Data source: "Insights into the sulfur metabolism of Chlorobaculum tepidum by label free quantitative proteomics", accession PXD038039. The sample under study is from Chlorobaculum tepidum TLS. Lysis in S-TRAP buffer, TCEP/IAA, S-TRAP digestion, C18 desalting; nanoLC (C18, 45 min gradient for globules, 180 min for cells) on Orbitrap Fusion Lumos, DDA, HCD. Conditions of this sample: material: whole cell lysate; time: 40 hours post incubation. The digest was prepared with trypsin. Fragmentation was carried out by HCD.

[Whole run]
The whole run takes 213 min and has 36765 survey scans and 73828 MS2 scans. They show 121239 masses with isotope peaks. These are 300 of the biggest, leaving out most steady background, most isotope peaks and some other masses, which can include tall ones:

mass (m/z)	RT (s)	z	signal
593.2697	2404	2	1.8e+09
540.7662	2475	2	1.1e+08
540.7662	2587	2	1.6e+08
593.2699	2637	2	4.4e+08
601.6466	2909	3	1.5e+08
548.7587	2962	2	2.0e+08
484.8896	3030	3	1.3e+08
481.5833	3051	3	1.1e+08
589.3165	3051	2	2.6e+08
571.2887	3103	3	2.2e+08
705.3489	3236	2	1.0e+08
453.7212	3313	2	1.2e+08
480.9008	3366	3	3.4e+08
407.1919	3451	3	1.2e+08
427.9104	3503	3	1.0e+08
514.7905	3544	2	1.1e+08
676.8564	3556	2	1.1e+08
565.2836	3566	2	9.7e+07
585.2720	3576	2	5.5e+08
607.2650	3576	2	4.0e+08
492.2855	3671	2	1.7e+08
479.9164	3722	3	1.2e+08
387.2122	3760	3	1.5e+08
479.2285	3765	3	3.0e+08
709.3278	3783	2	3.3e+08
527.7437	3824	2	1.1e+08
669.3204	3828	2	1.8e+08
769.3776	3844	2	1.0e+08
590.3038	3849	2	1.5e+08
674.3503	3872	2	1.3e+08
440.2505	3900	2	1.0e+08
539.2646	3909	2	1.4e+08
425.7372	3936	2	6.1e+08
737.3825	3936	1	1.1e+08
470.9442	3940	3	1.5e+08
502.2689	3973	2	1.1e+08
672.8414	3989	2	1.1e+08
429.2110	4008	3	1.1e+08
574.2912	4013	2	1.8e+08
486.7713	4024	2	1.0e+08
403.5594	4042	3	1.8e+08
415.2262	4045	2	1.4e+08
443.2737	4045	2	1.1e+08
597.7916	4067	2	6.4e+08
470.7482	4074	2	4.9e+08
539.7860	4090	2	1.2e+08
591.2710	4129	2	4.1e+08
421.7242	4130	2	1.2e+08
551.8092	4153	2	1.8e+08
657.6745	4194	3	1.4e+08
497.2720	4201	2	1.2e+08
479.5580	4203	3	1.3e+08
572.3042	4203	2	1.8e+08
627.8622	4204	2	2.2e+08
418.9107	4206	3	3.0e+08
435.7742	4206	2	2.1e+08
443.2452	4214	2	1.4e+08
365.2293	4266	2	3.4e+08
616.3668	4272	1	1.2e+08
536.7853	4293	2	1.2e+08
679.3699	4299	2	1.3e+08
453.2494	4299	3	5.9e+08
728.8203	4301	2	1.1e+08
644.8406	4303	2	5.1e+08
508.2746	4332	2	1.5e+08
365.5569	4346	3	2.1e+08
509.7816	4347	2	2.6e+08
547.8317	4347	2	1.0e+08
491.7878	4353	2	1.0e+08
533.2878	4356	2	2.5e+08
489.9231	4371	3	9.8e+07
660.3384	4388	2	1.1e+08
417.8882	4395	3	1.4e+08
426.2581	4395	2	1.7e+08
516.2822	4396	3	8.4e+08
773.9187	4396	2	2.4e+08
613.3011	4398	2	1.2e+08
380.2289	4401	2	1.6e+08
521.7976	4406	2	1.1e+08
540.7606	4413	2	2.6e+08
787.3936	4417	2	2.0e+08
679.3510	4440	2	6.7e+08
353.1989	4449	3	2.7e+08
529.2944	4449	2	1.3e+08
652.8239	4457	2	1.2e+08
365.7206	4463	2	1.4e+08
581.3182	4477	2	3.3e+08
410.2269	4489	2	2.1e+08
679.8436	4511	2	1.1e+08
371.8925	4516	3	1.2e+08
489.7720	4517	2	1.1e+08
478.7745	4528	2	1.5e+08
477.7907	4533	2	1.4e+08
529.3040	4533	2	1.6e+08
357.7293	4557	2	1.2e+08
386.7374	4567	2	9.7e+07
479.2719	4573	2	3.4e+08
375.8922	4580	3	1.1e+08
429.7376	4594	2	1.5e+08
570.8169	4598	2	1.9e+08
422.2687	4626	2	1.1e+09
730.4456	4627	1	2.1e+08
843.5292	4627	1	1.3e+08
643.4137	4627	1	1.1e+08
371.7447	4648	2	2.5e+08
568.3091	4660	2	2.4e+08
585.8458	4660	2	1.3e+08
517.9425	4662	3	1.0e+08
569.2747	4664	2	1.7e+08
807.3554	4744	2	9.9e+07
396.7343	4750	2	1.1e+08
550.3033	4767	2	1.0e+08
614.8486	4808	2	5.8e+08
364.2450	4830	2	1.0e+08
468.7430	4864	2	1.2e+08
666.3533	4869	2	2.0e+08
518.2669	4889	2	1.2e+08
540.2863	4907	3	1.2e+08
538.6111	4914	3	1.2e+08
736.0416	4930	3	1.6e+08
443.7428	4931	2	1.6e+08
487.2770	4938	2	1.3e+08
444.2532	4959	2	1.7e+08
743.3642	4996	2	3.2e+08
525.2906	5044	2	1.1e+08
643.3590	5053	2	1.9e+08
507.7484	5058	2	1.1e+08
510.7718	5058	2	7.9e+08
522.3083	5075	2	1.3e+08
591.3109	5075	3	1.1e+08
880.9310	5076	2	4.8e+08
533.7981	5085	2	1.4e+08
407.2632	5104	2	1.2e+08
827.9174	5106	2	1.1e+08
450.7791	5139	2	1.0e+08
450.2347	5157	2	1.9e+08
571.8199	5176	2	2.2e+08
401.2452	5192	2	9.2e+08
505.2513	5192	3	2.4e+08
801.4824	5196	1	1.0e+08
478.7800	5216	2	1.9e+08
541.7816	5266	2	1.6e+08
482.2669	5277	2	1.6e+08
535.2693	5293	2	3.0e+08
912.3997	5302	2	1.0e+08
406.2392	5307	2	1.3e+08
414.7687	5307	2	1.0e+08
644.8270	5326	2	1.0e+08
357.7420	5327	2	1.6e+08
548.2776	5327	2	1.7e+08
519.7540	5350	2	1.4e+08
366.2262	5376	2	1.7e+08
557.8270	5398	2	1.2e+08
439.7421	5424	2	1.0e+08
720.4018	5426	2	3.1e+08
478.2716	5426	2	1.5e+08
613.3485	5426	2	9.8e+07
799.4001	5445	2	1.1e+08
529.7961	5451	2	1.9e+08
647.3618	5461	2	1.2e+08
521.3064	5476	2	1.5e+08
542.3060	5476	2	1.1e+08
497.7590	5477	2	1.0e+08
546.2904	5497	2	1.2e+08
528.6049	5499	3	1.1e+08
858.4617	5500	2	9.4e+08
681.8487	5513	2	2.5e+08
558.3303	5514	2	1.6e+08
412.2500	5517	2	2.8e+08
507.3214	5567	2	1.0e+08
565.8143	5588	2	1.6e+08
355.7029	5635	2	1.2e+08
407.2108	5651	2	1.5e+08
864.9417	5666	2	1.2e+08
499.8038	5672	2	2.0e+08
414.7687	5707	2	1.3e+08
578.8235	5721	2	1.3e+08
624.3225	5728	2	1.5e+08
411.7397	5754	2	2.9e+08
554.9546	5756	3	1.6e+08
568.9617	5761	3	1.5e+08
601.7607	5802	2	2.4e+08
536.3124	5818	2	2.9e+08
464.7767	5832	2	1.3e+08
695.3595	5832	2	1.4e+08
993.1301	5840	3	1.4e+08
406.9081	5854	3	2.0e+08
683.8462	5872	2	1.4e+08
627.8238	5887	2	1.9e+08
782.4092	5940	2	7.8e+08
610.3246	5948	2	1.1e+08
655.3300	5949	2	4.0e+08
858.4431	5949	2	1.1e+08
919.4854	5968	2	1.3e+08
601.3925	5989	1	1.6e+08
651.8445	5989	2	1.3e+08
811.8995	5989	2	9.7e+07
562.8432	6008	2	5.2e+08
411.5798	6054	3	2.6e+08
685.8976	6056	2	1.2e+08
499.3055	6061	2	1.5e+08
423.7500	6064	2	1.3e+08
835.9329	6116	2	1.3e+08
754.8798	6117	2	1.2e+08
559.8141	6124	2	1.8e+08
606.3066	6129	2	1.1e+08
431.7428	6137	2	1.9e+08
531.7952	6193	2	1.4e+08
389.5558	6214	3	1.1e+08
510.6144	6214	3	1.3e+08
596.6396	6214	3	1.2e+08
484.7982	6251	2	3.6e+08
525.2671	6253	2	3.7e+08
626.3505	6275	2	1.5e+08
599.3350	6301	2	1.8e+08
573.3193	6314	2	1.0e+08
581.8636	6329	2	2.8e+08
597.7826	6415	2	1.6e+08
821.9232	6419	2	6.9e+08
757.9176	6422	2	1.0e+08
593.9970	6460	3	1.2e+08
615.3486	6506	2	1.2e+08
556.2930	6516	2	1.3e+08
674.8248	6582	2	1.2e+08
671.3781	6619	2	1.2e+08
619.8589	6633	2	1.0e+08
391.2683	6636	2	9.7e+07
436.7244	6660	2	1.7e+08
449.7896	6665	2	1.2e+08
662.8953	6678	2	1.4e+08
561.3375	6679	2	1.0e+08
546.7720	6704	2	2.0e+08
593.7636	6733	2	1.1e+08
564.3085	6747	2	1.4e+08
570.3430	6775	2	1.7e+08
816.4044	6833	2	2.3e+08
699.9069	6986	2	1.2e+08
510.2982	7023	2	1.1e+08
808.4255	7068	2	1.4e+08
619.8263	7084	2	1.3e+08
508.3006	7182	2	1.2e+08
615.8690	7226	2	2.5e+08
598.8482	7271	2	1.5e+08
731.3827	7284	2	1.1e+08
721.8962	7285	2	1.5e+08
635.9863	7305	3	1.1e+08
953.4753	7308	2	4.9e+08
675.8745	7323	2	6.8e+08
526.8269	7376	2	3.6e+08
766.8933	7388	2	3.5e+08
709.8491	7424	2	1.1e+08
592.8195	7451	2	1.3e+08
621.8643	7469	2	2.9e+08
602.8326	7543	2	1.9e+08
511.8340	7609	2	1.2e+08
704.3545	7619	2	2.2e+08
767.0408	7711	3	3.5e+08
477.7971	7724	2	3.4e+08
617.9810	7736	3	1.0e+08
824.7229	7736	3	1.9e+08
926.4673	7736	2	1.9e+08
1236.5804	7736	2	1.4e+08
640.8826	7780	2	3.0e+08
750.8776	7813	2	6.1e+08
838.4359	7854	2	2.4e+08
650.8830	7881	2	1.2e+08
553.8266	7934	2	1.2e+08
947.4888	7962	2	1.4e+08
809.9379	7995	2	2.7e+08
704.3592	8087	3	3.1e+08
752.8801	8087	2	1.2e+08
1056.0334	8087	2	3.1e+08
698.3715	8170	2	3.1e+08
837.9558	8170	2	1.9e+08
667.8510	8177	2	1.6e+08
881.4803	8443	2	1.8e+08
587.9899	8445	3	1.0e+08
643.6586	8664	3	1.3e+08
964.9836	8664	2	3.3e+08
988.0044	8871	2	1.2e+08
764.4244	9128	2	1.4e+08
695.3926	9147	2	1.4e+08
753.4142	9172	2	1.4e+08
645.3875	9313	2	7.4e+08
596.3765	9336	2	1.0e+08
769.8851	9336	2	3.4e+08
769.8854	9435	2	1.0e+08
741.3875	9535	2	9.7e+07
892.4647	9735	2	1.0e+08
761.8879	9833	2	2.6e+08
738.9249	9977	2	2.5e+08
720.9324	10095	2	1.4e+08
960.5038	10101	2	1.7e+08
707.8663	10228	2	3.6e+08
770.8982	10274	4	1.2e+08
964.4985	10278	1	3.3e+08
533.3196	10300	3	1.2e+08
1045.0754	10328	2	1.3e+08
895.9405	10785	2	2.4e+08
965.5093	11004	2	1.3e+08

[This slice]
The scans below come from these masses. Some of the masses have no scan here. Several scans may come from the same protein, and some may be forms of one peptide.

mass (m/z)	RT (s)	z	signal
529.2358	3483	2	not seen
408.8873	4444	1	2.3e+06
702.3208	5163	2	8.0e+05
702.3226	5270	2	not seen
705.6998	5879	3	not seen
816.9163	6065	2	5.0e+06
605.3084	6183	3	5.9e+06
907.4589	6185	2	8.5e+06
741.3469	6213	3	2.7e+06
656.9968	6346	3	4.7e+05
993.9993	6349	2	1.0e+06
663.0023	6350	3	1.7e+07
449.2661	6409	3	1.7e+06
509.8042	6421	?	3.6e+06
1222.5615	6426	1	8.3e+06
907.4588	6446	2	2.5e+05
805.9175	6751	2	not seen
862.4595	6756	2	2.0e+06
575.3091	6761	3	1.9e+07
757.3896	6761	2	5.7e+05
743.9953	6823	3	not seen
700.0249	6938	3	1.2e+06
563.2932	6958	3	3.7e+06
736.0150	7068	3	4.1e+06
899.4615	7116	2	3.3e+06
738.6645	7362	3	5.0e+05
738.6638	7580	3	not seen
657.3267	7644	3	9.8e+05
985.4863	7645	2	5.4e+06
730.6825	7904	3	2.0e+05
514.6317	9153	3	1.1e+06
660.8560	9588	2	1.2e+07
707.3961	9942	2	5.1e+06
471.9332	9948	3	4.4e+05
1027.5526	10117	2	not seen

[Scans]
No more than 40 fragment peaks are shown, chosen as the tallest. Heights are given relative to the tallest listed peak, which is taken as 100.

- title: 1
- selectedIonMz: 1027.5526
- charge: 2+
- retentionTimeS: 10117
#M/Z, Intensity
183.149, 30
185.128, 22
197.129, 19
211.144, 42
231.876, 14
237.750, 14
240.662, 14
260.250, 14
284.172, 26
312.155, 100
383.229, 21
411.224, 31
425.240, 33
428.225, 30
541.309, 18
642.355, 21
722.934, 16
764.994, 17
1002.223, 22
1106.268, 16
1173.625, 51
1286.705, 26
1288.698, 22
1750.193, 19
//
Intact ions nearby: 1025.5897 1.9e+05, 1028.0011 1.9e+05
Peak labels:
284.172: y(2) +HK
428.225: y(4) +SG
541.309: y(5) +I
642.355: y(6) +T
1173.625: y(11)
1286.705: y(12) +L
211.144: b(2) +IP
425.240: b(4) +VD
183.149: a(2)
197.129: int(PV)
312.155: int(PVD)
411.224: int(PVDV)
Call: IPVDVNELGVDFLTISGHK as its M+1 isotope
Certainty: fairly high
Protein: cysteine desulfurase (iscS, Q8KB03)

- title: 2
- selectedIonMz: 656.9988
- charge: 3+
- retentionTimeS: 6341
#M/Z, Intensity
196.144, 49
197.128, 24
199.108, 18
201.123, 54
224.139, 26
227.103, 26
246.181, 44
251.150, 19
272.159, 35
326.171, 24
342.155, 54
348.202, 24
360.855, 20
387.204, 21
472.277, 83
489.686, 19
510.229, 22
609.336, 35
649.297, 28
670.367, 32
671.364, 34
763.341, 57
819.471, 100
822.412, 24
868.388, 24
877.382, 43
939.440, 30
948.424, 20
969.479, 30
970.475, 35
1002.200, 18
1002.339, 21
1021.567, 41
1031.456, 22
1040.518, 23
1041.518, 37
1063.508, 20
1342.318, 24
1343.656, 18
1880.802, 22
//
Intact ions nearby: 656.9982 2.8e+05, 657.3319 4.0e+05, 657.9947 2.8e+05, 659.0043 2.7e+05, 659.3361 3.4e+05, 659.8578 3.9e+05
Peak labels:
246.181: y(2) +VK
472.277: y(4) +PE
609.336: y(5) +H
819.471: y(7) +PL
1021.567: y(9) +TT
649.297: b(5)
763.341: b(6) +N
877.382: b(7) +N
948.424: b(8) +A
224.139: b(2)-18
387.204: b(3)-18
1031.456: b(9)-18
199.108: int(TP)
227.103: int(PE)
251.150: int(LH)
326.171: int(PEV)
348.202: int(PLH)
Call: QIYFD[Dehydrated]NNATTPLHPEVK
Certainty: low
Next best: QIYFDNNAT[Dehydrated]TPLHPEVK (very low)
The fragments leave the site open.
Protein: cysteine desulfurase (iscS, Q8KB03), if the peptide is right

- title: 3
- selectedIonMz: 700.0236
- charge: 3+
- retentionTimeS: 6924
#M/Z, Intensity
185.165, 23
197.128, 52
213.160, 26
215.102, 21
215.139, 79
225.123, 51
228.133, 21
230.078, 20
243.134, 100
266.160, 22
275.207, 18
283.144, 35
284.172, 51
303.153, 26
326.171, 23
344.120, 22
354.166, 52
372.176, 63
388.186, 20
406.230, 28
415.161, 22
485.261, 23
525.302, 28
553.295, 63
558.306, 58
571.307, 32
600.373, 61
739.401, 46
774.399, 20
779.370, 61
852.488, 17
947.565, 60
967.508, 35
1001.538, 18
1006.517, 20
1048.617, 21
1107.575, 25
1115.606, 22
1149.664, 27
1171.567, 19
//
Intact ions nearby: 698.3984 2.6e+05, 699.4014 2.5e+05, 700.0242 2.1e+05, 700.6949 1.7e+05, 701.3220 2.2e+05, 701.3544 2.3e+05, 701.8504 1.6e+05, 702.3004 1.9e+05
Peak labels:
275.207: y(2) +KK
600.373: y(5) +PEV
947.565: y(8) +PLH
1048.617: y(9) +T
1149.664: y(10) +T
225.123: b(2) +[Gln->pyro-Glu]-QI
388.186: b(3) +Y
197.128: a(2)
326.171: int(PEV)
344.120: int(DNN)
Call: [Gln->pyro-Glu]-QIYFDNNATTPLHPEVKK
Certainty: fairly high
Protein: cysteine desulfurase (iscS, Q8KB03)

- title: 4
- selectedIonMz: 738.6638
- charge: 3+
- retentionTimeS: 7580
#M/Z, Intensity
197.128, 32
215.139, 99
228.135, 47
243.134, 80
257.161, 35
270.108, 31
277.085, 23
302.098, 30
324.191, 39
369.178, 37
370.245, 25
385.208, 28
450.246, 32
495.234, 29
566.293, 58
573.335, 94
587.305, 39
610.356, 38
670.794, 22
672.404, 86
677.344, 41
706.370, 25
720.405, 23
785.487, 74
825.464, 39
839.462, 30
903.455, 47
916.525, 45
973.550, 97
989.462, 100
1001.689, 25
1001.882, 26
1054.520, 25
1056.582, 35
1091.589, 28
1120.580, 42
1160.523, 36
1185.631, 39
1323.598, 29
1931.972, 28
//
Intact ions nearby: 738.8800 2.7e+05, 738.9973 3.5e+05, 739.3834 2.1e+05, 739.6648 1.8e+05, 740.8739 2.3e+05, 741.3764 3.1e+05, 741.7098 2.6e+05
Peak labels:
450.246: y(4)
587.305: y(5) +H
989.462: y(9)
495.234: y(9)(2+)
1160.523: y(11) +GN
1323.598: y(12) +Y
243.134: b(2) +EL
324.191: b(3)-18
215.139: a(2)
Call: ELVAAM[Oxidation]EMYGNPSSMHAFGR
Certainty: low
Next best: ELVAAMEM[Oxidation]YGNPSSMHAFGR (very low)
The fragments leave the site open.
Protein: cysteine desulfurase (iscS, Q8KB03)
Likely also present: LNEM[Oxidation]GMLVGEIVR [z=2] - b(2) 228.135, y(5) 573.335, y(6) 672.404, y(7) 785.487, y(8) 916.525, y(9) 973.550, y(10) 1120.580

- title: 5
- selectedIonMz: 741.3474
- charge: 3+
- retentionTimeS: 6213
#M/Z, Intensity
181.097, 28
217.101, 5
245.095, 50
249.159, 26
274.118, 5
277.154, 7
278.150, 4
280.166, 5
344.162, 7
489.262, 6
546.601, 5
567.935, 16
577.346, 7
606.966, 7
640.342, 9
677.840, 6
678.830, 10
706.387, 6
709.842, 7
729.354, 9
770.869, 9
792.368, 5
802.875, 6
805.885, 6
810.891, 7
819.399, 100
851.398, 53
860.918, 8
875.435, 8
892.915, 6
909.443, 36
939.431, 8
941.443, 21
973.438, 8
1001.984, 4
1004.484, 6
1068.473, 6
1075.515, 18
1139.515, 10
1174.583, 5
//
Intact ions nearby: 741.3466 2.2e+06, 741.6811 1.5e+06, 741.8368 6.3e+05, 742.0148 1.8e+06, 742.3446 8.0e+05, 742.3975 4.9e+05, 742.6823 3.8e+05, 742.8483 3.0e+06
Peak labels:
577.346: y(5)
706.387: y(6) +E
489.262: y(8)(2+) +RD
678.830: y(11)(2+) +SYE
729.354: y(12)(2+) +T
802.875: y(13)(2+) +M[Oxidation]
851.398: y(14)(2+) +P
973.438: y(16)(2+) +PM[Oxidation]
277.154: b(2) +LY
770.869: y(13)-64(2+)
819.399: y(14)-64(2+)
941.443: y(16)-64(2+)
249.159: a(2)
Call: LYPM[Oxidation]PM[Oxidation]TSYERDEVFVGR
Certainty: fairly high
Protein: Aspartate-semialdehyde dehydrogenase (asd, Q8KB62)

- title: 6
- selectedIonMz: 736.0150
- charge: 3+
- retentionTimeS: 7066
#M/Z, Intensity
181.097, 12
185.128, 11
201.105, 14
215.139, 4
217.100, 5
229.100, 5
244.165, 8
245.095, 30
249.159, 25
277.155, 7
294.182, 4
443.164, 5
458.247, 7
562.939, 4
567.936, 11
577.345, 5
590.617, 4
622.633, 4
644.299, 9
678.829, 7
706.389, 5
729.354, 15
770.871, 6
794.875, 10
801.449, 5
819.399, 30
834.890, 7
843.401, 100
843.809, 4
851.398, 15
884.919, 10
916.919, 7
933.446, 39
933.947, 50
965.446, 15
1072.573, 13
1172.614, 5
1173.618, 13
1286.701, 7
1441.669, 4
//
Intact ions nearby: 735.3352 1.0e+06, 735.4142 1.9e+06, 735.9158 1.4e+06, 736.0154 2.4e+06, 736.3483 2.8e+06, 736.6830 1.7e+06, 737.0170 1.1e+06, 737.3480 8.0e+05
Relative to scan 5, the neutral mass is about 16.00 Da lighter. Shared peaks include scan 5's b(2), y(5), y(6), y(11)(2+) and y(12)(2+). Shifted by that mass, divided by the ion's charge: scan 5's y(13)(2+) to 794.875, y(14)(2+) to 843.401, y(16)(2+) to 965.446.
Peak labels:
577.345: y(5)
706.389: y(6) +E
678.829: y(11)(2+)
729.354: y(12)(2+) +T
794.875: y(13)(2+) +M
843.401: y(14)(2+) +P
916.919: y(15)(2+) +M[Oxidation]
965.446: y(16)(2+) +P
277.155: b(2) +LY
834.890: y(14)-17(2+)
884.919: y(15)-64(2+)
933.446: y(16)-64(2+)
249.159: a(2)
933.947: y(16)-64(2+) M+1
Call: LYPM[Oxidation]PMTSYERDEVFVGR
Certainty: fairly high
Protein: Aspartate-semialdehyde dehydrogenase (asd, Q8KB62)

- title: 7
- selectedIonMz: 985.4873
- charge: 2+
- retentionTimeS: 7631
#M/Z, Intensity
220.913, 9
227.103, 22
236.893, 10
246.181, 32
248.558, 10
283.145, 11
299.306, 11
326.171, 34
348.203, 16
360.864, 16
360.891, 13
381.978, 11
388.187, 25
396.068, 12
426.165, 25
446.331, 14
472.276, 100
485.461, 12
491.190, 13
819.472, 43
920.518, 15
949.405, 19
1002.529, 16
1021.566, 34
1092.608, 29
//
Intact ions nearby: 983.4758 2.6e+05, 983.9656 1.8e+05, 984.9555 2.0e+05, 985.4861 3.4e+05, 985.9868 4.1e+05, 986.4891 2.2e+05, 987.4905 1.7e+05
Relative to scan 3, this peptide measures about 128.09 Da lighter. Shared peaks include scan 3's b(3). Moved by the same mass: that scan's y(5) to 472.276 (y(4) here), y(8) to 819.472 (y(7) here), y(9) to 920.518 (y(8) here), y(10) to 1021.566 (y(9) here).
Peak labels:
246.181: y(2) +VK
472.276: y(4) +PE
819.472: y(7) +PLH
920.518: y(8) +T
1021.566: y(9) +T
1092.608: y(10) +A
388.187: b(3) +[Gln->pyro-Glu]-QIY
949.405: b(8)
227.103: int(PE)
326.171: int(PEV)
348.203: int(PLH)
426.165: int(YFD)
491.190: int(FDNN)
Call: [Gln->pyro-Glu]-QIYFDNNATTPLHPEVK
Certainty: fairly high
Protein: cysteine desulfurase (iscS, Q8KB03)

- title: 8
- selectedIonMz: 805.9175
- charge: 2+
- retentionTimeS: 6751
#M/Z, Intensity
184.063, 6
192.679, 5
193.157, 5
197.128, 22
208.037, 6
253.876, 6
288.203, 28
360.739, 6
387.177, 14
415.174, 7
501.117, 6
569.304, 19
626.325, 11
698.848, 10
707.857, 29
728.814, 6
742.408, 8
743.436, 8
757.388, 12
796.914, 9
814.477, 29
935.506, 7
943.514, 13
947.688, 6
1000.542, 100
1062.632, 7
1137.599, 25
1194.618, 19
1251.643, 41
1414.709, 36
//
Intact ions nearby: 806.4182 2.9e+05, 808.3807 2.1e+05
Peak labels:
288.203: y(2) +LR
743.436: y(6)
814.477: y(7) +A
943.514: y(8) +E
1000.542: y(9) +G
1137.599: y(10) +H
569.304: y(10)(2+)
1194.618: y(11) +G
1251.643: y(12) +G
626.325: y(12)(2+)
1414.709: y(13) +Y
707.857: y(13)(2+)
757.388: y(14)(2+) +V
197.128: b(2) +PV
698.848: y(13)-18(2+)
796.914: prec-18(2+)
415.174: int(YGGH)
Call: PVYGGHGEALNVELR
Certainty: high
Protein: Aspartate-semialdehyde dehydrogenase (asd, Q8KB62)

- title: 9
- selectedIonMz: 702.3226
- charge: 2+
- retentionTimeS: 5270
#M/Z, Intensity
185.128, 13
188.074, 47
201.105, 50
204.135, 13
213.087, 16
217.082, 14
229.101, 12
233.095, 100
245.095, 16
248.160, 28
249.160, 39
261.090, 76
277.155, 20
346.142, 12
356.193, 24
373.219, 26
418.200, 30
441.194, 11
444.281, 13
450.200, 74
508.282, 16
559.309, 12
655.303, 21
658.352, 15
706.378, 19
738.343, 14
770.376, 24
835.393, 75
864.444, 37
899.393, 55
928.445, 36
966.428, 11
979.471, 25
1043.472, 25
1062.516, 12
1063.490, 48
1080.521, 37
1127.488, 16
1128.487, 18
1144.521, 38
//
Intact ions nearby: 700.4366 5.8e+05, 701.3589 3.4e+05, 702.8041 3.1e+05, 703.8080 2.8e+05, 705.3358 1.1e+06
Peak labels:
655.303: y(5)
899.393: y(7) +PM[Oxidation]
450.200: y(7)(2+)
1127.488: y(9) +PM
277.155: b(2) +LY
738.343: y(6)-64
835.393: y(7)-64
418.200: y(7)-64(2+)
441.194: y(7)-18(2+)
1063.490: y(9)-64
356.193: b(3)-18
249.160: a(2)
346.142: int(PM[Oxidation]T)
1128.487: y(9) M+1
Call: LYPMPM[Oxidation]TSYER
Certainty: fairly high
Protein: Aspartate-semialdehyde dehydrogenase (asd, Q8KB62)
Likely also present: METDGTFDM[Oxidation]ITK [z=2] - y(2) 248.160, b(2) 261.090, y(4) 508.282, y(6) 770.376, y(8) 928.445, y(9) 1043.472, y(10) 1144.521

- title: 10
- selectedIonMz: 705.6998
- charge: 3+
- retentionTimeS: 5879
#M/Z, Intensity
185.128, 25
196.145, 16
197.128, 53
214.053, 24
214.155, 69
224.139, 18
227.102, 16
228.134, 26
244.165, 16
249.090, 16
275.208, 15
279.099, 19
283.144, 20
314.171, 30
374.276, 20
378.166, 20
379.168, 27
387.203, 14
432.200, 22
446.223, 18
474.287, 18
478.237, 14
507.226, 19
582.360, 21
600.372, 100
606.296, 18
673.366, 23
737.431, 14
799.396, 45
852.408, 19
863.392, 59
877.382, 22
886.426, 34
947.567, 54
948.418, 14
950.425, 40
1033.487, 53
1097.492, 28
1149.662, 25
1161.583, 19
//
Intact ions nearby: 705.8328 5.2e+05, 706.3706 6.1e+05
Against scan 3, this peptide measures about 17.03 Da heavier. The peaks in common include scan 3's y(2), y(5), y(8) and y(10).
Peak labels:
275.208: y(2) +KK
374.276: y(3) +V
600.372: y(5) +PE
737.431: y(6) +H
947.567: y(8) +PL
474.287: y(8)(2+)
1149.662: y(10) +TT
582.360: y(5)-18
224.139: b(2)-18
387.203: b(3)-18
877.382: b(7)-18
948.418: b(8)-18
214.155: a(2)
673.366: int(PLHPEV)
Call: QIYFDNNATTPLHPEVKK
Certainty: fairly high
Protein: cysteine desulfurase (iscS, Q8KB03)

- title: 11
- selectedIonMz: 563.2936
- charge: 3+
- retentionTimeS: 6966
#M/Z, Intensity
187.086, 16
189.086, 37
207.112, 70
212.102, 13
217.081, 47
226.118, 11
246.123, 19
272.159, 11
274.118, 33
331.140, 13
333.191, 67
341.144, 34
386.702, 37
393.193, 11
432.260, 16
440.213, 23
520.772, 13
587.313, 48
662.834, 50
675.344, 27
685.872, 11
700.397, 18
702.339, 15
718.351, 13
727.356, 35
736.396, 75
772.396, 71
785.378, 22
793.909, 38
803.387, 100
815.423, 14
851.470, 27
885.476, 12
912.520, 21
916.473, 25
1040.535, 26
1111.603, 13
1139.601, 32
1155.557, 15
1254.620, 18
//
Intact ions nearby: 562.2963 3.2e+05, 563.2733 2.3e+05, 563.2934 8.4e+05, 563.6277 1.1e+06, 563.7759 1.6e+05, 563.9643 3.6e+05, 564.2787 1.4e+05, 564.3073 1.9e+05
Peak labels:
333.191: y(2) +WK
432.260: y(3) +V
675.344: y(5) +NE
772.396: y(6) +P
386.702: y(6)(2+)
885.476: y(7) +L
685.872: y(11)(2+)
736.396: y(12)(2+) +T
793.909: y(13)(2+) +D
217.081: b(2) +TD
803.387: b(7)
916.473: b(8) +L
785.378: b(7)-18
393.193: b(7)-18(2+)
189.086: a(2)
212.102: int(PN)
341.144: int(PNE)
440.213: int(DLPN)
Call: TDTTRLDLPNEVWK
Certainty: high
Protein: peptide-methionine (R)-S-oxide reductase (CT0103, Q8KG65)

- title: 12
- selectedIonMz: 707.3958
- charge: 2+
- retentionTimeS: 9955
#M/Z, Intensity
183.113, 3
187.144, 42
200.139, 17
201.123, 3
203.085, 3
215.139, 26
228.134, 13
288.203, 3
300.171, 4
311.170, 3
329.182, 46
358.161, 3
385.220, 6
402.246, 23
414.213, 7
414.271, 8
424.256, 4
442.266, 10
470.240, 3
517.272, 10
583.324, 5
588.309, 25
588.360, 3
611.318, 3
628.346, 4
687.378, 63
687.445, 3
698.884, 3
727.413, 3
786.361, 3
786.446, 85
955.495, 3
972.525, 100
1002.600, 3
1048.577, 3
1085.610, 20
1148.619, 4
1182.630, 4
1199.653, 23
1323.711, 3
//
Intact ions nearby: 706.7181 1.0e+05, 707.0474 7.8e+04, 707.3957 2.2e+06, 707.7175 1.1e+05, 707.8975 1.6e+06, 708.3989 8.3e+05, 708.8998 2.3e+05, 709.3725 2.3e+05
Peak labels:
288.203: y(2) +LR
402.246: y(3) +N
517.272: y(4) +D
588.309: y(5) +A
687.378: y(6) +V
786.446: y(7) +V
972.525: y(8) +W
1085.610: y(9) +L
1199.653: y(10) +N
215.139: b(2) +TL
329.182: b(3) +N
442.266: b(4) +L
628.346: b(5) +W
727.413: b(6) +V
385.220: y(3)-17
955.495: y(8)-17
1182.630: y(10)-17
311.170: b(3)-18
424.256: b(4)-18
611.318: b(5)-17
187.144: a(2)
414.271: a(4)
698.884: prec-17(2+)
200.139: int(LN-28)
228.134: int(LN)
300.171: int(LW)
414.213: int(NLW)
Call: TLNLWVVADNLR
Certainty: high
Protein: Aspartate-semialdehyde dehydrogenase (asd, Q8KB62)

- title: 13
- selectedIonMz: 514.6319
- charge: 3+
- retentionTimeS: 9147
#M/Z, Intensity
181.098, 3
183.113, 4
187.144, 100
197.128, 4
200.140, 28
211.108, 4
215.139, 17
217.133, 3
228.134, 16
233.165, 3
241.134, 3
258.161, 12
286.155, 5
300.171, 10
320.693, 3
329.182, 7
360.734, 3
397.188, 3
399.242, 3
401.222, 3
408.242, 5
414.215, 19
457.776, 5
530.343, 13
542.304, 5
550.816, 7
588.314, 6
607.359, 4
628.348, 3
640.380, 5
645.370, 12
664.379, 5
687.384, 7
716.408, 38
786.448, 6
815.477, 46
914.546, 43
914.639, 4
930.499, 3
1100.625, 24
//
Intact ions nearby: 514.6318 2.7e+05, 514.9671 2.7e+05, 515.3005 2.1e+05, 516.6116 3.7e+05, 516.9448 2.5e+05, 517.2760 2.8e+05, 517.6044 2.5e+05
Against scan 12, this peptide measures about 128.10 Da heavier. Recurring here: that scan's b(2), b(3) and b(5). Moved by the same mass: that scan's y(3) to 530.343 (y(4) here), y(4) to 645.370 (y(5) here), y(5) to 716.408 (y(6) here), y(6) to 815.477 (y(7) here), y(7) to 914.546 (y(8) here).
Peak labels:
530.343: y(4)
645.370: y(5) +D
716.408: y(6) +A
815.477: y(7) +V
408.242: y(7)(2+)
914.546: y(8) +V
457.776: y(8)(2+)
1100.625: y(9) +W
550.816: y(9)(2+)
607.359: y(10)(2+) +L
664.379: y(11)(2+) +N
215.139: b(2) +TL
329.182: b(3) +N
628.348: b(5) +LW
200.140: y(3)-17(2+)
542.304: y(9)-17(2+)
197.128: b(2)-18
187.144: a(2)
228.134: int(LN)
258.161: int(WV-28)
286.155: int(WV)
300.171: int(LW)
399.242: int(LWV)
414.215: int(NLW)
Call: TLNLWVVADNLRK
Certainty: high
Protein: Aspartate-semialdehyde dehydrogenase (asd, Q8KB62)

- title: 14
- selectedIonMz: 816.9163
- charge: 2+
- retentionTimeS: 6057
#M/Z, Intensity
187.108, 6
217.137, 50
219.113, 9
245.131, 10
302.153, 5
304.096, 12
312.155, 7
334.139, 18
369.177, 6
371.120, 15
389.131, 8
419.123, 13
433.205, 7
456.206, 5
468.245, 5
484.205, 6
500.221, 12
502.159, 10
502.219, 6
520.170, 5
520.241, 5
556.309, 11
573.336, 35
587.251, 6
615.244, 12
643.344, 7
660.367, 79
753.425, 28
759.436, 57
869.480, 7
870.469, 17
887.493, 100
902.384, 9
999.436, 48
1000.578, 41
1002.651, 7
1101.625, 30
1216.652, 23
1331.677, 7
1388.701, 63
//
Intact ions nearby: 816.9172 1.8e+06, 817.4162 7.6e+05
Peak labels:
573.336: y(5)
660.367: y(6) +S
759.436: y(7) +V
887.493: y(8) +Q
1000.578: y(9) +I
1101.625: y(10) +T
1216.652: y(11) +D
1331.677: y(12) +D
1388.701: y(13) +G
245.131: b(2) +IM
302.153: b(3) +G
556.309: y(5)-17
643.344: y(6)-17
869.480: y(8)-18
870.469: y(8)-17
615.244: b(6)-18
217.137: a(2)
187.108: int(VS)
304.096: int(MGD)
389.131: int(GDDT)
419.123: int(MGDD)
Call: IMGDDTIQVSPTTVR
Certainty: high
Protein: Aspartate-semialdehyde dehydrogenase (asd, Q8KB62)

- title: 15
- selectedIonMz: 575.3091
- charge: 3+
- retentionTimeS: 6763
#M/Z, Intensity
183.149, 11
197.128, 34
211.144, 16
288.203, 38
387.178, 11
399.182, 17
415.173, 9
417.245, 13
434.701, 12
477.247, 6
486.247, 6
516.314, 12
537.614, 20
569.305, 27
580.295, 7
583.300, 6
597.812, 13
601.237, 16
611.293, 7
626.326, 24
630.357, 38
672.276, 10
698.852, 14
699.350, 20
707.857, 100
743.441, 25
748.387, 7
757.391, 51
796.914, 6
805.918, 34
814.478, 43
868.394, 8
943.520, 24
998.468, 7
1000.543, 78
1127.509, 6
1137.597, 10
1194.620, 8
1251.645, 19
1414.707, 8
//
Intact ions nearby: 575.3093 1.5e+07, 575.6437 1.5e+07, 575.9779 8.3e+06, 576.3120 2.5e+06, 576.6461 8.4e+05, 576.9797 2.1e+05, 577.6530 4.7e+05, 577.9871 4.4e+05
Against scan 8, the neutral mass is about 113.09 Da heavier. The peaks in common include scan 8's y(10), y(10)(2+), y(11), y(12), y(12)(2+), y(13), y(13)(2+) and y(14)(2+).
Peak labels:
288.203: y(2) +LR
417.245: y(3) +E
516.314: y(4) +V
630.357: y(5) +N
743.441: y(6) +L
814.478: y(7) +A
943.520: y(8) +E
1000.543: y(9) +G
1137.597: y(10) +H
569.305: y(10)(2+)
1194.620: y(11) +G
597.812: y(11)(2+)
1251.645: y(12) +G
626.326: y(12)(2+)
1414.707: y(13) +Y
707.857: y(13)(2+)
757.391: y(14)(2+) +V
805.918: y(15)(2+) +P
537.614: y(15)(3+)
211.144: b(2) +IP
698.852: y(13)-18(2+)
699.350: y(13)-17(2+)
748.387: y(14)-18(2+)
796.914: y(15)-18(2+)
183.149: a(2)
197.128: int(PV)
415.173: int(YGGH)
611.293: int(PVYGGH)
Call: IPVYGGHGEALNVELR
Certainty: high
Protein: Aspartate-semialdehyde dehydrogenase (asd, Q8KB62)

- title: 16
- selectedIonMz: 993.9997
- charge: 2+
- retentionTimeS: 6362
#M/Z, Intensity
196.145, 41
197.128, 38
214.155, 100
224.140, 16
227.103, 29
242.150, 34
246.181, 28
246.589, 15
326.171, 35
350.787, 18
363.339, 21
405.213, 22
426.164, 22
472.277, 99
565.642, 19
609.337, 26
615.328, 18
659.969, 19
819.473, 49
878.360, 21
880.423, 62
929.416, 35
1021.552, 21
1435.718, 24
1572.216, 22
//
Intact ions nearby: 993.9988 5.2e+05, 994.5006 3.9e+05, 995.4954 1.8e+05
Against scan 7, this peptide measures about 17.02 Da heavier. Shared peaks include scan 7's y(2), y(4) and y(7). Moved by the same mass: scan 7's b(3) to 405.213.
Peak labels:
246.181: y(2) +VK
472.277: y(4) +PE
609.337: y(5) +H
819.473: y(7) +PL
1435.718: y(13)
242.150: b(2) +QI
405.213: b(3) +Y
224.140: b(2)-18
878.360: b(7)-17
214.155: a(2)
227.103: int(PE)
326.171: int(PEV)
426.164: int(YFD)
Call: QIYFDNNATTPLHPEVK
Certainty: high
Protein: cysteine desulfurase (iscS, Q8KB03)

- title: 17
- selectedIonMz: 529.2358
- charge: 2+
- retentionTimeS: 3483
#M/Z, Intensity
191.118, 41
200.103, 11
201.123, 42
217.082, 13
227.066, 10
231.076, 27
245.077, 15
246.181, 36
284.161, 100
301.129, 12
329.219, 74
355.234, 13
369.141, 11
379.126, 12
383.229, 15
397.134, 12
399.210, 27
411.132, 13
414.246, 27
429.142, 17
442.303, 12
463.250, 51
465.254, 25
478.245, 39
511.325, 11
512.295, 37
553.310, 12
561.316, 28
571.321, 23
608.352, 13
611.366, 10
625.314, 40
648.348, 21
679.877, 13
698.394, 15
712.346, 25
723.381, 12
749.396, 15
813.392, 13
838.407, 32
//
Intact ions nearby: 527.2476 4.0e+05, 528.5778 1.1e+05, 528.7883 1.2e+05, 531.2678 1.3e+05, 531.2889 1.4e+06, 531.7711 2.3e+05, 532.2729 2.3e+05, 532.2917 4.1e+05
Peak labels:
478.245: y(4)
625.314: y(5) +F
712.346: y(6) +S
813.392: y(7) +T
245.077: b(2) +ED
414.246: y(4)-64
561.316: y(5)-64
648.348: y(6)-64
749.396: y(7)-64
227.066: b(2)-18
217.082: a(2)
Call: EDTSFGM[Oxidation]VR
Certainty: high
Protein: peptide-methionine (R)-S-oxide reductase (CT0103, Q8KG65)

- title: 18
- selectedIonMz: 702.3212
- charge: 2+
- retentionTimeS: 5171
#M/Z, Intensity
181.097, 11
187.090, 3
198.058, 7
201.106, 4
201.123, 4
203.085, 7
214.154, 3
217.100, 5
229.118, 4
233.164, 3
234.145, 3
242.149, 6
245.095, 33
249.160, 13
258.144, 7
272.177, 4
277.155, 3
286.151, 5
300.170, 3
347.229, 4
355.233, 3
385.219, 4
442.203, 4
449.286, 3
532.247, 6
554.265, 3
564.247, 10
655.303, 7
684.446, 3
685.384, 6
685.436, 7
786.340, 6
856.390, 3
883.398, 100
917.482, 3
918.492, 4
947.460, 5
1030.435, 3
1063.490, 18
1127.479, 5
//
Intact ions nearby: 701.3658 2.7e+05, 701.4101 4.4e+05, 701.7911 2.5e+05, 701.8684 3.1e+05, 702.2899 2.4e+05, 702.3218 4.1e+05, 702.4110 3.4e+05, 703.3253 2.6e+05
The same precursor as scan 9, but 2 min earlier. A modification may sit on another residue here, which would move the fragments between the two sites. Recurring here: that scan's b(2), y(5) and y(9).
Peak labels:
655.303: y(5)
786.340: y(6) +M
883.398: y(7) +P
442.203: y(7)(2+)
1030.435: y(8) +M[Oxidation]
1127.479: y(9) +P
564.247: y(9)(2+)
277.155: b(2) +LY
286.151: y(2)-18
1063.490: y(9)-64
532.247: y(9)-64(2+)
249.160: a(2)
217.100: int(PM[Oxidation]-28)
245.095: int(PM[Oxidation])
Call: LYPM[Oxidation]PMTSYER
Certainty: high
Protein: Aspartate-semialdehyde dehydrogenase (asd, Q8KB62)

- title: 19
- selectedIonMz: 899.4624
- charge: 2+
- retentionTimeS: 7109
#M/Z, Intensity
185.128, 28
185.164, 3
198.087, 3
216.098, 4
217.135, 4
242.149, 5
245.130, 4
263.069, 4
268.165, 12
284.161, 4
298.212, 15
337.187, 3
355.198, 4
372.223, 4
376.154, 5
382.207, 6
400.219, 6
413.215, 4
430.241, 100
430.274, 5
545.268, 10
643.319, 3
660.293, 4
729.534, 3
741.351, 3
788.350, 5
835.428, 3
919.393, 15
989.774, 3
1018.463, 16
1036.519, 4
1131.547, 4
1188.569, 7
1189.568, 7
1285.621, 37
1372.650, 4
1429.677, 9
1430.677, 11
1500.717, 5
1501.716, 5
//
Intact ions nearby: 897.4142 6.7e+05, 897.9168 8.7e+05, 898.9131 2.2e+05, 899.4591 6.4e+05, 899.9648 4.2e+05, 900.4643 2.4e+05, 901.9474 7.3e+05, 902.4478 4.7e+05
Peak labels:
430.241: y(4)
545.268: y(5) +D
660.293: y(6) +D
788.350: y(7) +Q
919.393: y(8) +M
1018.463: y(9) +V
1131.547: y(10) +I
1188.569: y(11) +G
1285.621: y(12) +P
643.319: y(12)(2+)
1372.650: y(13) +S
1429.677: y(14) +G
1500.717: y(15) +A
185.128: b(2) +AL
298.212: b(3) +L
413.215: y(4)-17
198.087: int(AGS-18)
216.098: int(AGS)
242.149: int(LAG)
268.165: int(PGI)
355.198: int(SPGI)
1189.568: y(11) M+1
1430.677: y(14) M+1
1501.716: y(15) M+1
Call: ALLAGSPGIVMQDDPSAR
Certainty: high
Protein: Aspartate-semialdehyde dehydrogenase (asd, Q8KB62)

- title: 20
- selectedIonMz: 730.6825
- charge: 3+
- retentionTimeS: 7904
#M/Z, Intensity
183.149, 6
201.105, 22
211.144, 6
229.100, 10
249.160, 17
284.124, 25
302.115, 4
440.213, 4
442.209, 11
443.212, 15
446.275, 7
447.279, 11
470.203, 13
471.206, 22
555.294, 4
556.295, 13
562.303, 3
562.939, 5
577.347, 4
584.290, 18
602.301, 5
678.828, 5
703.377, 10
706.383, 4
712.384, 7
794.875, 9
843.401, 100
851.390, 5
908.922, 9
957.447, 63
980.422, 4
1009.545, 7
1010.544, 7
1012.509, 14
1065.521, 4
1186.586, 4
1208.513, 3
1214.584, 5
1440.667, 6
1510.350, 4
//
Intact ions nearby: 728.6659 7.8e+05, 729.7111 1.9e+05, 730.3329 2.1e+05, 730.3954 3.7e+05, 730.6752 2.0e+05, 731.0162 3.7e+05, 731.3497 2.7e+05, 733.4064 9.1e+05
Compared with scan 6, this peptide measures about 16.00 Da lighter. Shared peaks include that scan's y(5), y(6), y(11)(2+), y(13)(2+) and y(14)(2+). Moved by the same mass, divided by the ion's charge: that scan's y(15)(2+) to 908.922, y(16)(2+) to 957.447.
Peak labels:
577.347: y(5)
706.383: y(6) +E
678.828: y(11)(2+)
794.875: y(13)(2+) +MT
843.401: y(14)(2+) +P
908.922: y(15)(2+) +M
957.447: y(16)(2+) +P
602.301: b(5)
1440.667: y(12)-17
584.290: b(5)-18
249.160: a(2)
201.105: int(PM-28)
229.100: int(PM)
Call: LYPMPMTSYERDEVFVGR
Certainty: fairly high
Protein: Aspartate-semialdehyde dehydrogenase (asd, Q8KB62)

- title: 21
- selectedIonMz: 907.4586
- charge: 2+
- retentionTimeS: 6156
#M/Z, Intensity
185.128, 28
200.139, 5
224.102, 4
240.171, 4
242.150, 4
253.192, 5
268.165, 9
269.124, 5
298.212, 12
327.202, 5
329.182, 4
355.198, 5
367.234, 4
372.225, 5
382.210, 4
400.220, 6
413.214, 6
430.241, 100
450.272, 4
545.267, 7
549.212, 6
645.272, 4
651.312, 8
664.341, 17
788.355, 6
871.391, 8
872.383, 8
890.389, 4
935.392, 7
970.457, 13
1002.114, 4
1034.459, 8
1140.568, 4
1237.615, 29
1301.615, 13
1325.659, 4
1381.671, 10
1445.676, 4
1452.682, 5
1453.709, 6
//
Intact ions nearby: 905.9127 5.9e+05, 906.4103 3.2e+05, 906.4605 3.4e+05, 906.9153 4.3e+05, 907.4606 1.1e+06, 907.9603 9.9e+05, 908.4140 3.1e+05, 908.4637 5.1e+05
Against scan 19, the neutral mass is about 15.99 Da heavier. Recurring here: that scan's b(2), b(3), y(4), y(5) and y(7). Moved by the same mass, divided by the ion's charge: that scan's y(8) to 935.392, y(9) to 1034.459, y(12) to 1301.615, y(12)(2+) to 651.312, y(14) to 1445.676.
Peak labels:
430.241: y(4)
545.267: y(5) +D
788.355: y(7) +QD
935.392: y(8) +M[Oxidation]
1034.459: y(9) +V
1301.615: y(12) +PGI
651.312: y(12)(2+)
1445.676: y(14) +GS
185.128: b(2) +AL
298.212: b(3) +L
413.214: y(4)-17
871.391: y(8)-64
970.457: y(9)-64
1140.568: y(11)-64
1237.615: y(12)-64
1381.671: y(14)-64
242.150: int(LAG)
268.165: int(PGI)
329.182: int(LAGS)
355.198: int(SPGI)
367.234: int(PGIV)
Call: ALLAGSPGIVM[Oxidation]QDDPSAR
Certainty: high
Protein: Aspartate-semialdehyde dehydrogenase (asd, Q8KB62)

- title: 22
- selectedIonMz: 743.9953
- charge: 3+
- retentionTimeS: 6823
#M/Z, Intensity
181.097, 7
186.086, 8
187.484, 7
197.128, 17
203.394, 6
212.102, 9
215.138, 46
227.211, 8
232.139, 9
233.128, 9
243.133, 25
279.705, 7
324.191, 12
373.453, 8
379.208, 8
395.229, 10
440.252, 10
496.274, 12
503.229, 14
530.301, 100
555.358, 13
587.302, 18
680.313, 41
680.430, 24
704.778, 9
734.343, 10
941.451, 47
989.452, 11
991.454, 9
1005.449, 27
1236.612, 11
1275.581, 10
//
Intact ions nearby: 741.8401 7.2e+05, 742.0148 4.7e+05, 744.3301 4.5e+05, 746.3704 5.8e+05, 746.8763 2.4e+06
Peak labels:
232.139: y(2) +GR
379.208: y(3) +F
587.302: y(5) +HA
734.343: y(6) +M[Oxidation]
1005.449: y(9) +PSS
503.229: y(9)(2+)
243.133: b(2) +EL
941.451: y(9)-64
1275.581: y(12)-64
324.191: b(3)-18
395.229: b(4)-18
215.138: a(2)
Call: ELVAAMEM[Oxidation]YGNPSSM[Oxidation]HAFGR
Certainty: low
Next best: ELVAAM[Oxidation]EMYGNPSSM[Oxidation]HAFGR (low)
The fragments leave the site open.
Protein: cysteine desulfurase (iscS, Q8KB03)

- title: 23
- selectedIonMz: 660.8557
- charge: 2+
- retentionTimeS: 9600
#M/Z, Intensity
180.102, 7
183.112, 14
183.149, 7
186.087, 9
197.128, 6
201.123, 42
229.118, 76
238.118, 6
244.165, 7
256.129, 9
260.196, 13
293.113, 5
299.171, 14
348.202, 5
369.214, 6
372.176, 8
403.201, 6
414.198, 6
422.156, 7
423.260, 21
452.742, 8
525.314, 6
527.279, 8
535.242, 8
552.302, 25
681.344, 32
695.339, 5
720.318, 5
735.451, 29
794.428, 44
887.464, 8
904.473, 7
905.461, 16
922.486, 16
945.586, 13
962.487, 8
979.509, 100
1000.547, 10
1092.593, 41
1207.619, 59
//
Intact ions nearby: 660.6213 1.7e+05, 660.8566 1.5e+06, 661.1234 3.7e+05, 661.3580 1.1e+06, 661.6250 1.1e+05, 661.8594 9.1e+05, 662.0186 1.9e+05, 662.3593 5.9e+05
Peak labels:
260.196: y(2) +LK
423.260: y(3) +Y
552.302: y(4) +E
681.344: y(5) +E
794.428: y(6) +L
922.486: y(7) +Q
979.509: y(8) +G
1092.593: y(9) +L
1207.619: y(10) +D
229.118: b(2) +ID
527.279: b(5) +LGQ
904.473: y(7)-18
905.461: y(7)-17
452.742: y(7)-18(2+)
962.487: y(8)-17
201.123: a(2)
186.087: int(GQ)
293.113: int(EY)
299.171: int(LGQ)
372.176: int(LEE)
414.198: int(DLGQ)
422.156: int(EEY)
535.242: int(LEEY)
Call: IDLGQLEEYLK
Certainty: high
Protein: cysteine desulfurase (iscS, Q8KB03)

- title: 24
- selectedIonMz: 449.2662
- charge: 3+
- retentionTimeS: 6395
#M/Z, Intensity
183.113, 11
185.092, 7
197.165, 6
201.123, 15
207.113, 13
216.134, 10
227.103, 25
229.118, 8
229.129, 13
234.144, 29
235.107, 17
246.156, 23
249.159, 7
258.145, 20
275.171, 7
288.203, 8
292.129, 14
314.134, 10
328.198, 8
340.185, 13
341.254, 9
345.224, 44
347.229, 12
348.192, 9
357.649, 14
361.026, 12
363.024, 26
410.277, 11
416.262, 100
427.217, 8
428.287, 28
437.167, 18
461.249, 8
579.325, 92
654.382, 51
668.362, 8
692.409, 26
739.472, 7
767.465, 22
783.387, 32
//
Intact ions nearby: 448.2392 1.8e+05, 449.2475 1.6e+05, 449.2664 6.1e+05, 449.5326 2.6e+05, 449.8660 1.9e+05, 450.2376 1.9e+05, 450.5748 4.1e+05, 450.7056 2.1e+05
Peak labels:
246.156: y(2) +AR
345.224: y(3) +V
416.262: y(4) +A
579.325: y(5) +Y
692.409: y(6) +L
341.254: b(3) +KVL
428.287: b(4) +S
654.382: b(6) +PE
767.465: b(7) +L
229.129: y(2)-17
328.198: y(3)-17
410.277: b(4)-18
739.472: a(7)
183.113: int(LS-18)
185.092: int(SP)
201.123: int(LS)
207.113: int(YA-28)
227.103: int(PE)
235.107: int(YA)
314.134: int(SPE)
340.185: int(PEL)
348.192: int(LYA)
427.217: int(LSPE)
Call: KVLSPELYAVAR
Certainty: high
Protein: peptide-methionine (R)-S-oxide reductase (CT0103, Q8KG65)

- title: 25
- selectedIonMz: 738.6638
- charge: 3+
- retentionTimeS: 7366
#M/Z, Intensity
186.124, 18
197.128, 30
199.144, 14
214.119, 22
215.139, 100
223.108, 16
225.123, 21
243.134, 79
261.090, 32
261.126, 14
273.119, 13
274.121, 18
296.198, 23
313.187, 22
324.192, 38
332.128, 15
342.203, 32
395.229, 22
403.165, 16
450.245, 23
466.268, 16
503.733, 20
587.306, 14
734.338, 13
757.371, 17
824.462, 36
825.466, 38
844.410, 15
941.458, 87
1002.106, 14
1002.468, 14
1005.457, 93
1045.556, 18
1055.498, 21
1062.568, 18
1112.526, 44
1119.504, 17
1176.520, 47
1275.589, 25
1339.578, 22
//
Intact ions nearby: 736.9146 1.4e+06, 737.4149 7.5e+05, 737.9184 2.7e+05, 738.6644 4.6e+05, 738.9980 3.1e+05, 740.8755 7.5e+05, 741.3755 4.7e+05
Peak labels:
450.245: y(4)
587.306: y(5) +H
734.338: y(6) +M[Oxidation]
1005.457: y(9) +PSS
1119.504: y(10) +N
1176.520: y(11) +G
1339.578: y(12) +Y
243.134: b(2) +EL
342.203: b(3) +V
757.371: y(7)-64
844.410: y(8)-64
941.458: y(9)-64
1055.498: y(10)-64
1112.526: y(11)-64
1275.589: y(12)-64
225.123: b(2)-18
324.192: b(3)-18
395.229: b(4)-18
466.268: b(5)-18
215.139: a(2)
261.090: int(ME)
274.121: int(AAM)
332.128: int(AME)
403.165: int(AAME)
Call: ELVAAMEMYGNPSSM[Oxidation]HAFGR
Certainty: fairly high
Protein: cysteine desulfurase (iscS, Q8KB03)

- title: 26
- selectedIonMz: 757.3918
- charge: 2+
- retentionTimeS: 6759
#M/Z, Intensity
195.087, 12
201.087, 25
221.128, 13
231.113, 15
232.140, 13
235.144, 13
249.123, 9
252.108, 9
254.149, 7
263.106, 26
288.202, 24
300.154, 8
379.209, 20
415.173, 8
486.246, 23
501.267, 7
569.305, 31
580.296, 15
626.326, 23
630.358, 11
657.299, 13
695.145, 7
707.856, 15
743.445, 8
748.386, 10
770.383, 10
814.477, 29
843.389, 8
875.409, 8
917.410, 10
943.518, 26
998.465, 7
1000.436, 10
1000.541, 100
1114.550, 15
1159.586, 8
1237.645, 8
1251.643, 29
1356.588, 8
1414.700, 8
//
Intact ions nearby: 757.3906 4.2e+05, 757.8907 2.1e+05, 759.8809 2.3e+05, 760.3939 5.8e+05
Against scan 8, this peptide measures about 97.05 Da lighter. Shared peaks include scan 8's y(7), y(8), y(9), y(10)(2+), y(12), y(12)(2+), y(13) and y(13)(2+).
Peak labels:
288.202: y(2) +LR
630.358: y(5) +NVE
743.445: y(6) +L
814.477: y(7) +A
943.518: y(8) +E
1000.541: y(9) +G
569.305: y(10)(2+) +H
1251.643: y(12) +GG
626.326: y(12)(2+)
1414.700: y(13) +Y
707.856: y(13)(2+)
998.465: b(10)
235.144: a(2)
748.386: prec-18(2+)
195.087: int(GH)
201.087: int(EA)
252.108: int(GGH)
415.173: int(YGGH)
Call: VYGGHGEALNVELR
Certainty: high
Protein: Aspartate-semialdehyde dehydrogenase (asd, Q8KB62)

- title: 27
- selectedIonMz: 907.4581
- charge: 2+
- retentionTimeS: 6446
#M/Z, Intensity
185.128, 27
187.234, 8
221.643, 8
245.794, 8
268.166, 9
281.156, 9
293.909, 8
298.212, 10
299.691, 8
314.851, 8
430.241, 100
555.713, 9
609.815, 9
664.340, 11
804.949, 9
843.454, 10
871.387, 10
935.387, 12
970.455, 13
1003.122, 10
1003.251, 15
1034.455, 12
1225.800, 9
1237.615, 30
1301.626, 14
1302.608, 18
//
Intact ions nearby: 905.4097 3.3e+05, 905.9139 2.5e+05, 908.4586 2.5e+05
Same precursor as scan 21, but 5 min later. Shared peaks include that scan's b(2), b(3), y(4), y(8), y(9) and y(12).
Peak labels:
430.241: y(4)
935.387: y(8)
1034.455: y(9) +V
1301.626: y(12) +PGI
185.128: b(2) +AL
298.212: b(3) +L
871.387: y(8)-64
970.455: y(9)-64
1237.615: y(12)-64
268.166: int(PGI)
Call: ALLAGSPGIVM[Oxidation]QDDPSAR
Certainty: fairly high
Protein: Aspartate-semialdehyde dehydrogenase (asd, Q8KB62)

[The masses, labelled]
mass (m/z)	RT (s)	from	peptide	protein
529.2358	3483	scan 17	EDTSFGM[Oxidation]VR	peptide-methionine (R)-S-oxide reductase (Q8KG65)
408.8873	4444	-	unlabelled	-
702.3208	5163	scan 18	LYPM[Oxidation]PMTSYER	asd
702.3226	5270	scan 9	LYPMPM[Oxidation]TSYER	asd
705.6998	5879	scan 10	QIYFDNNATTPLHPEVKK	iscS
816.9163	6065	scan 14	IMGDDTIQVSPTTVR	asd
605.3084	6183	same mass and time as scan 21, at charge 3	ALLAGSPGIVM[Oxidation]QDDPSAR	asd
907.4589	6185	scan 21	ALLAGSPGIVM[Oxidation]QDDPSAR	asd
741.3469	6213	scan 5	LYPM[Oxidation]PM[Oxidation]TSYERDEVFVGR	asd
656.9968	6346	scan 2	QIYFD[Dehydrated]NNATTPLHPEVK (uncertain)	iscS, if the peptide is right
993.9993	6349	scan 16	QIYFDNNATTPLHPEVK	iscS
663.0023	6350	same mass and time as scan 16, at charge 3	QIYFDNNATTPLHPEVK	iscS
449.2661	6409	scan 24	KVLSPELYAVAR	peptide-methionine (R)-S-oxide reductase (Q8KG65)
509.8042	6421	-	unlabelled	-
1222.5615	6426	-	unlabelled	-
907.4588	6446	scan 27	ALLAGSPGIVM[Oxidation]QDDPSAR	asd
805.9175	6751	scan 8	PVYGGHGEALNVELR	asd
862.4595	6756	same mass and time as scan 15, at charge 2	IPVYGGHGEALNVELR	asd
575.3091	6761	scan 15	IPVYGGHGEALNVELR	asd
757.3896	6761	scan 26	VYGGHGEALNVELR	asd
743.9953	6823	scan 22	ELVAAMEM[Oxidation]YGNPSSM[Oxidation]HAFGR (site uncertain)	iscS
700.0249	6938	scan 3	[Gln->pyro-Glu]-QIYFDNNATTPLHPEVKK	iscS
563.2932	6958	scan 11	TDTTRLDLPNEVWK	peptide-methionine (R)-S-oxide reductase (Q8KG65)
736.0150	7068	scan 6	LYPM[Oxidation]PMTSYERDEVFVGR	asd
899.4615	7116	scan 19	ALLAGSPGIVMQDDPSAR	asd
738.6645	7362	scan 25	ELVAAMEMYGNPSSM[Oxidation]HAFGR	iscS
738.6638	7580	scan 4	ELVAAM[Oxidation]EMYGNPSSMHAFGR (site uncertain)	iscS
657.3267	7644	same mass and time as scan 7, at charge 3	[Gln->pyro-Glu]-QIYFDNNATTPLHPEVK	iscS
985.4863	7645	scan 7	[Gln->pyro-Glu]-QIYFDNNATTPLHPEVK	iscS
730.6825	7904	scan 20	LYPMPMTSYERDEVFVGR	asd
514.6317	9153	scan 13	TLNLWVVADNLRK	asd
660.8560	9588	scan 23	IDLGQLEEYLK	iscS
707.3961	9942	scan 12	TLNLWVVADNLR	asd
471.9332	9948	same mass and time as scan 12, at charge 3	TLNLWVVADNLR	asd
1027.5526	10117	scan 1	IPVDVNELGVDFLTISGHK as its M+1 isotope	iscS

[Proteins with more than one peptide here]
- Scans 1, 3, 4, 7, 10, 16, 22, 23 and 25: 5 peptides of cysteine desulfurase (iscS, Q8KB03). These scans cover residues 5-42, 133-143 and 190-208 of its 400 residues. Scan 2 may belong here too.
- Scans 5, 6, 8, 9, 12, 13, 14, 15, 18, 19, 20, 21, 26 and 27: 9 peptides of Aspartate-semialdehyde dehydrogenase (asd, Q8KB62). These scans cover residues 224-254, 264-299 and 309-321 of its 338 residues.
- Scans 11, 17 and 24: 3 peptides of peptide-methionine (R)-S-oxide reductase (CT0103, Q8KG65). These scans cover residues 46-71 and 130-138 of its 185 residues.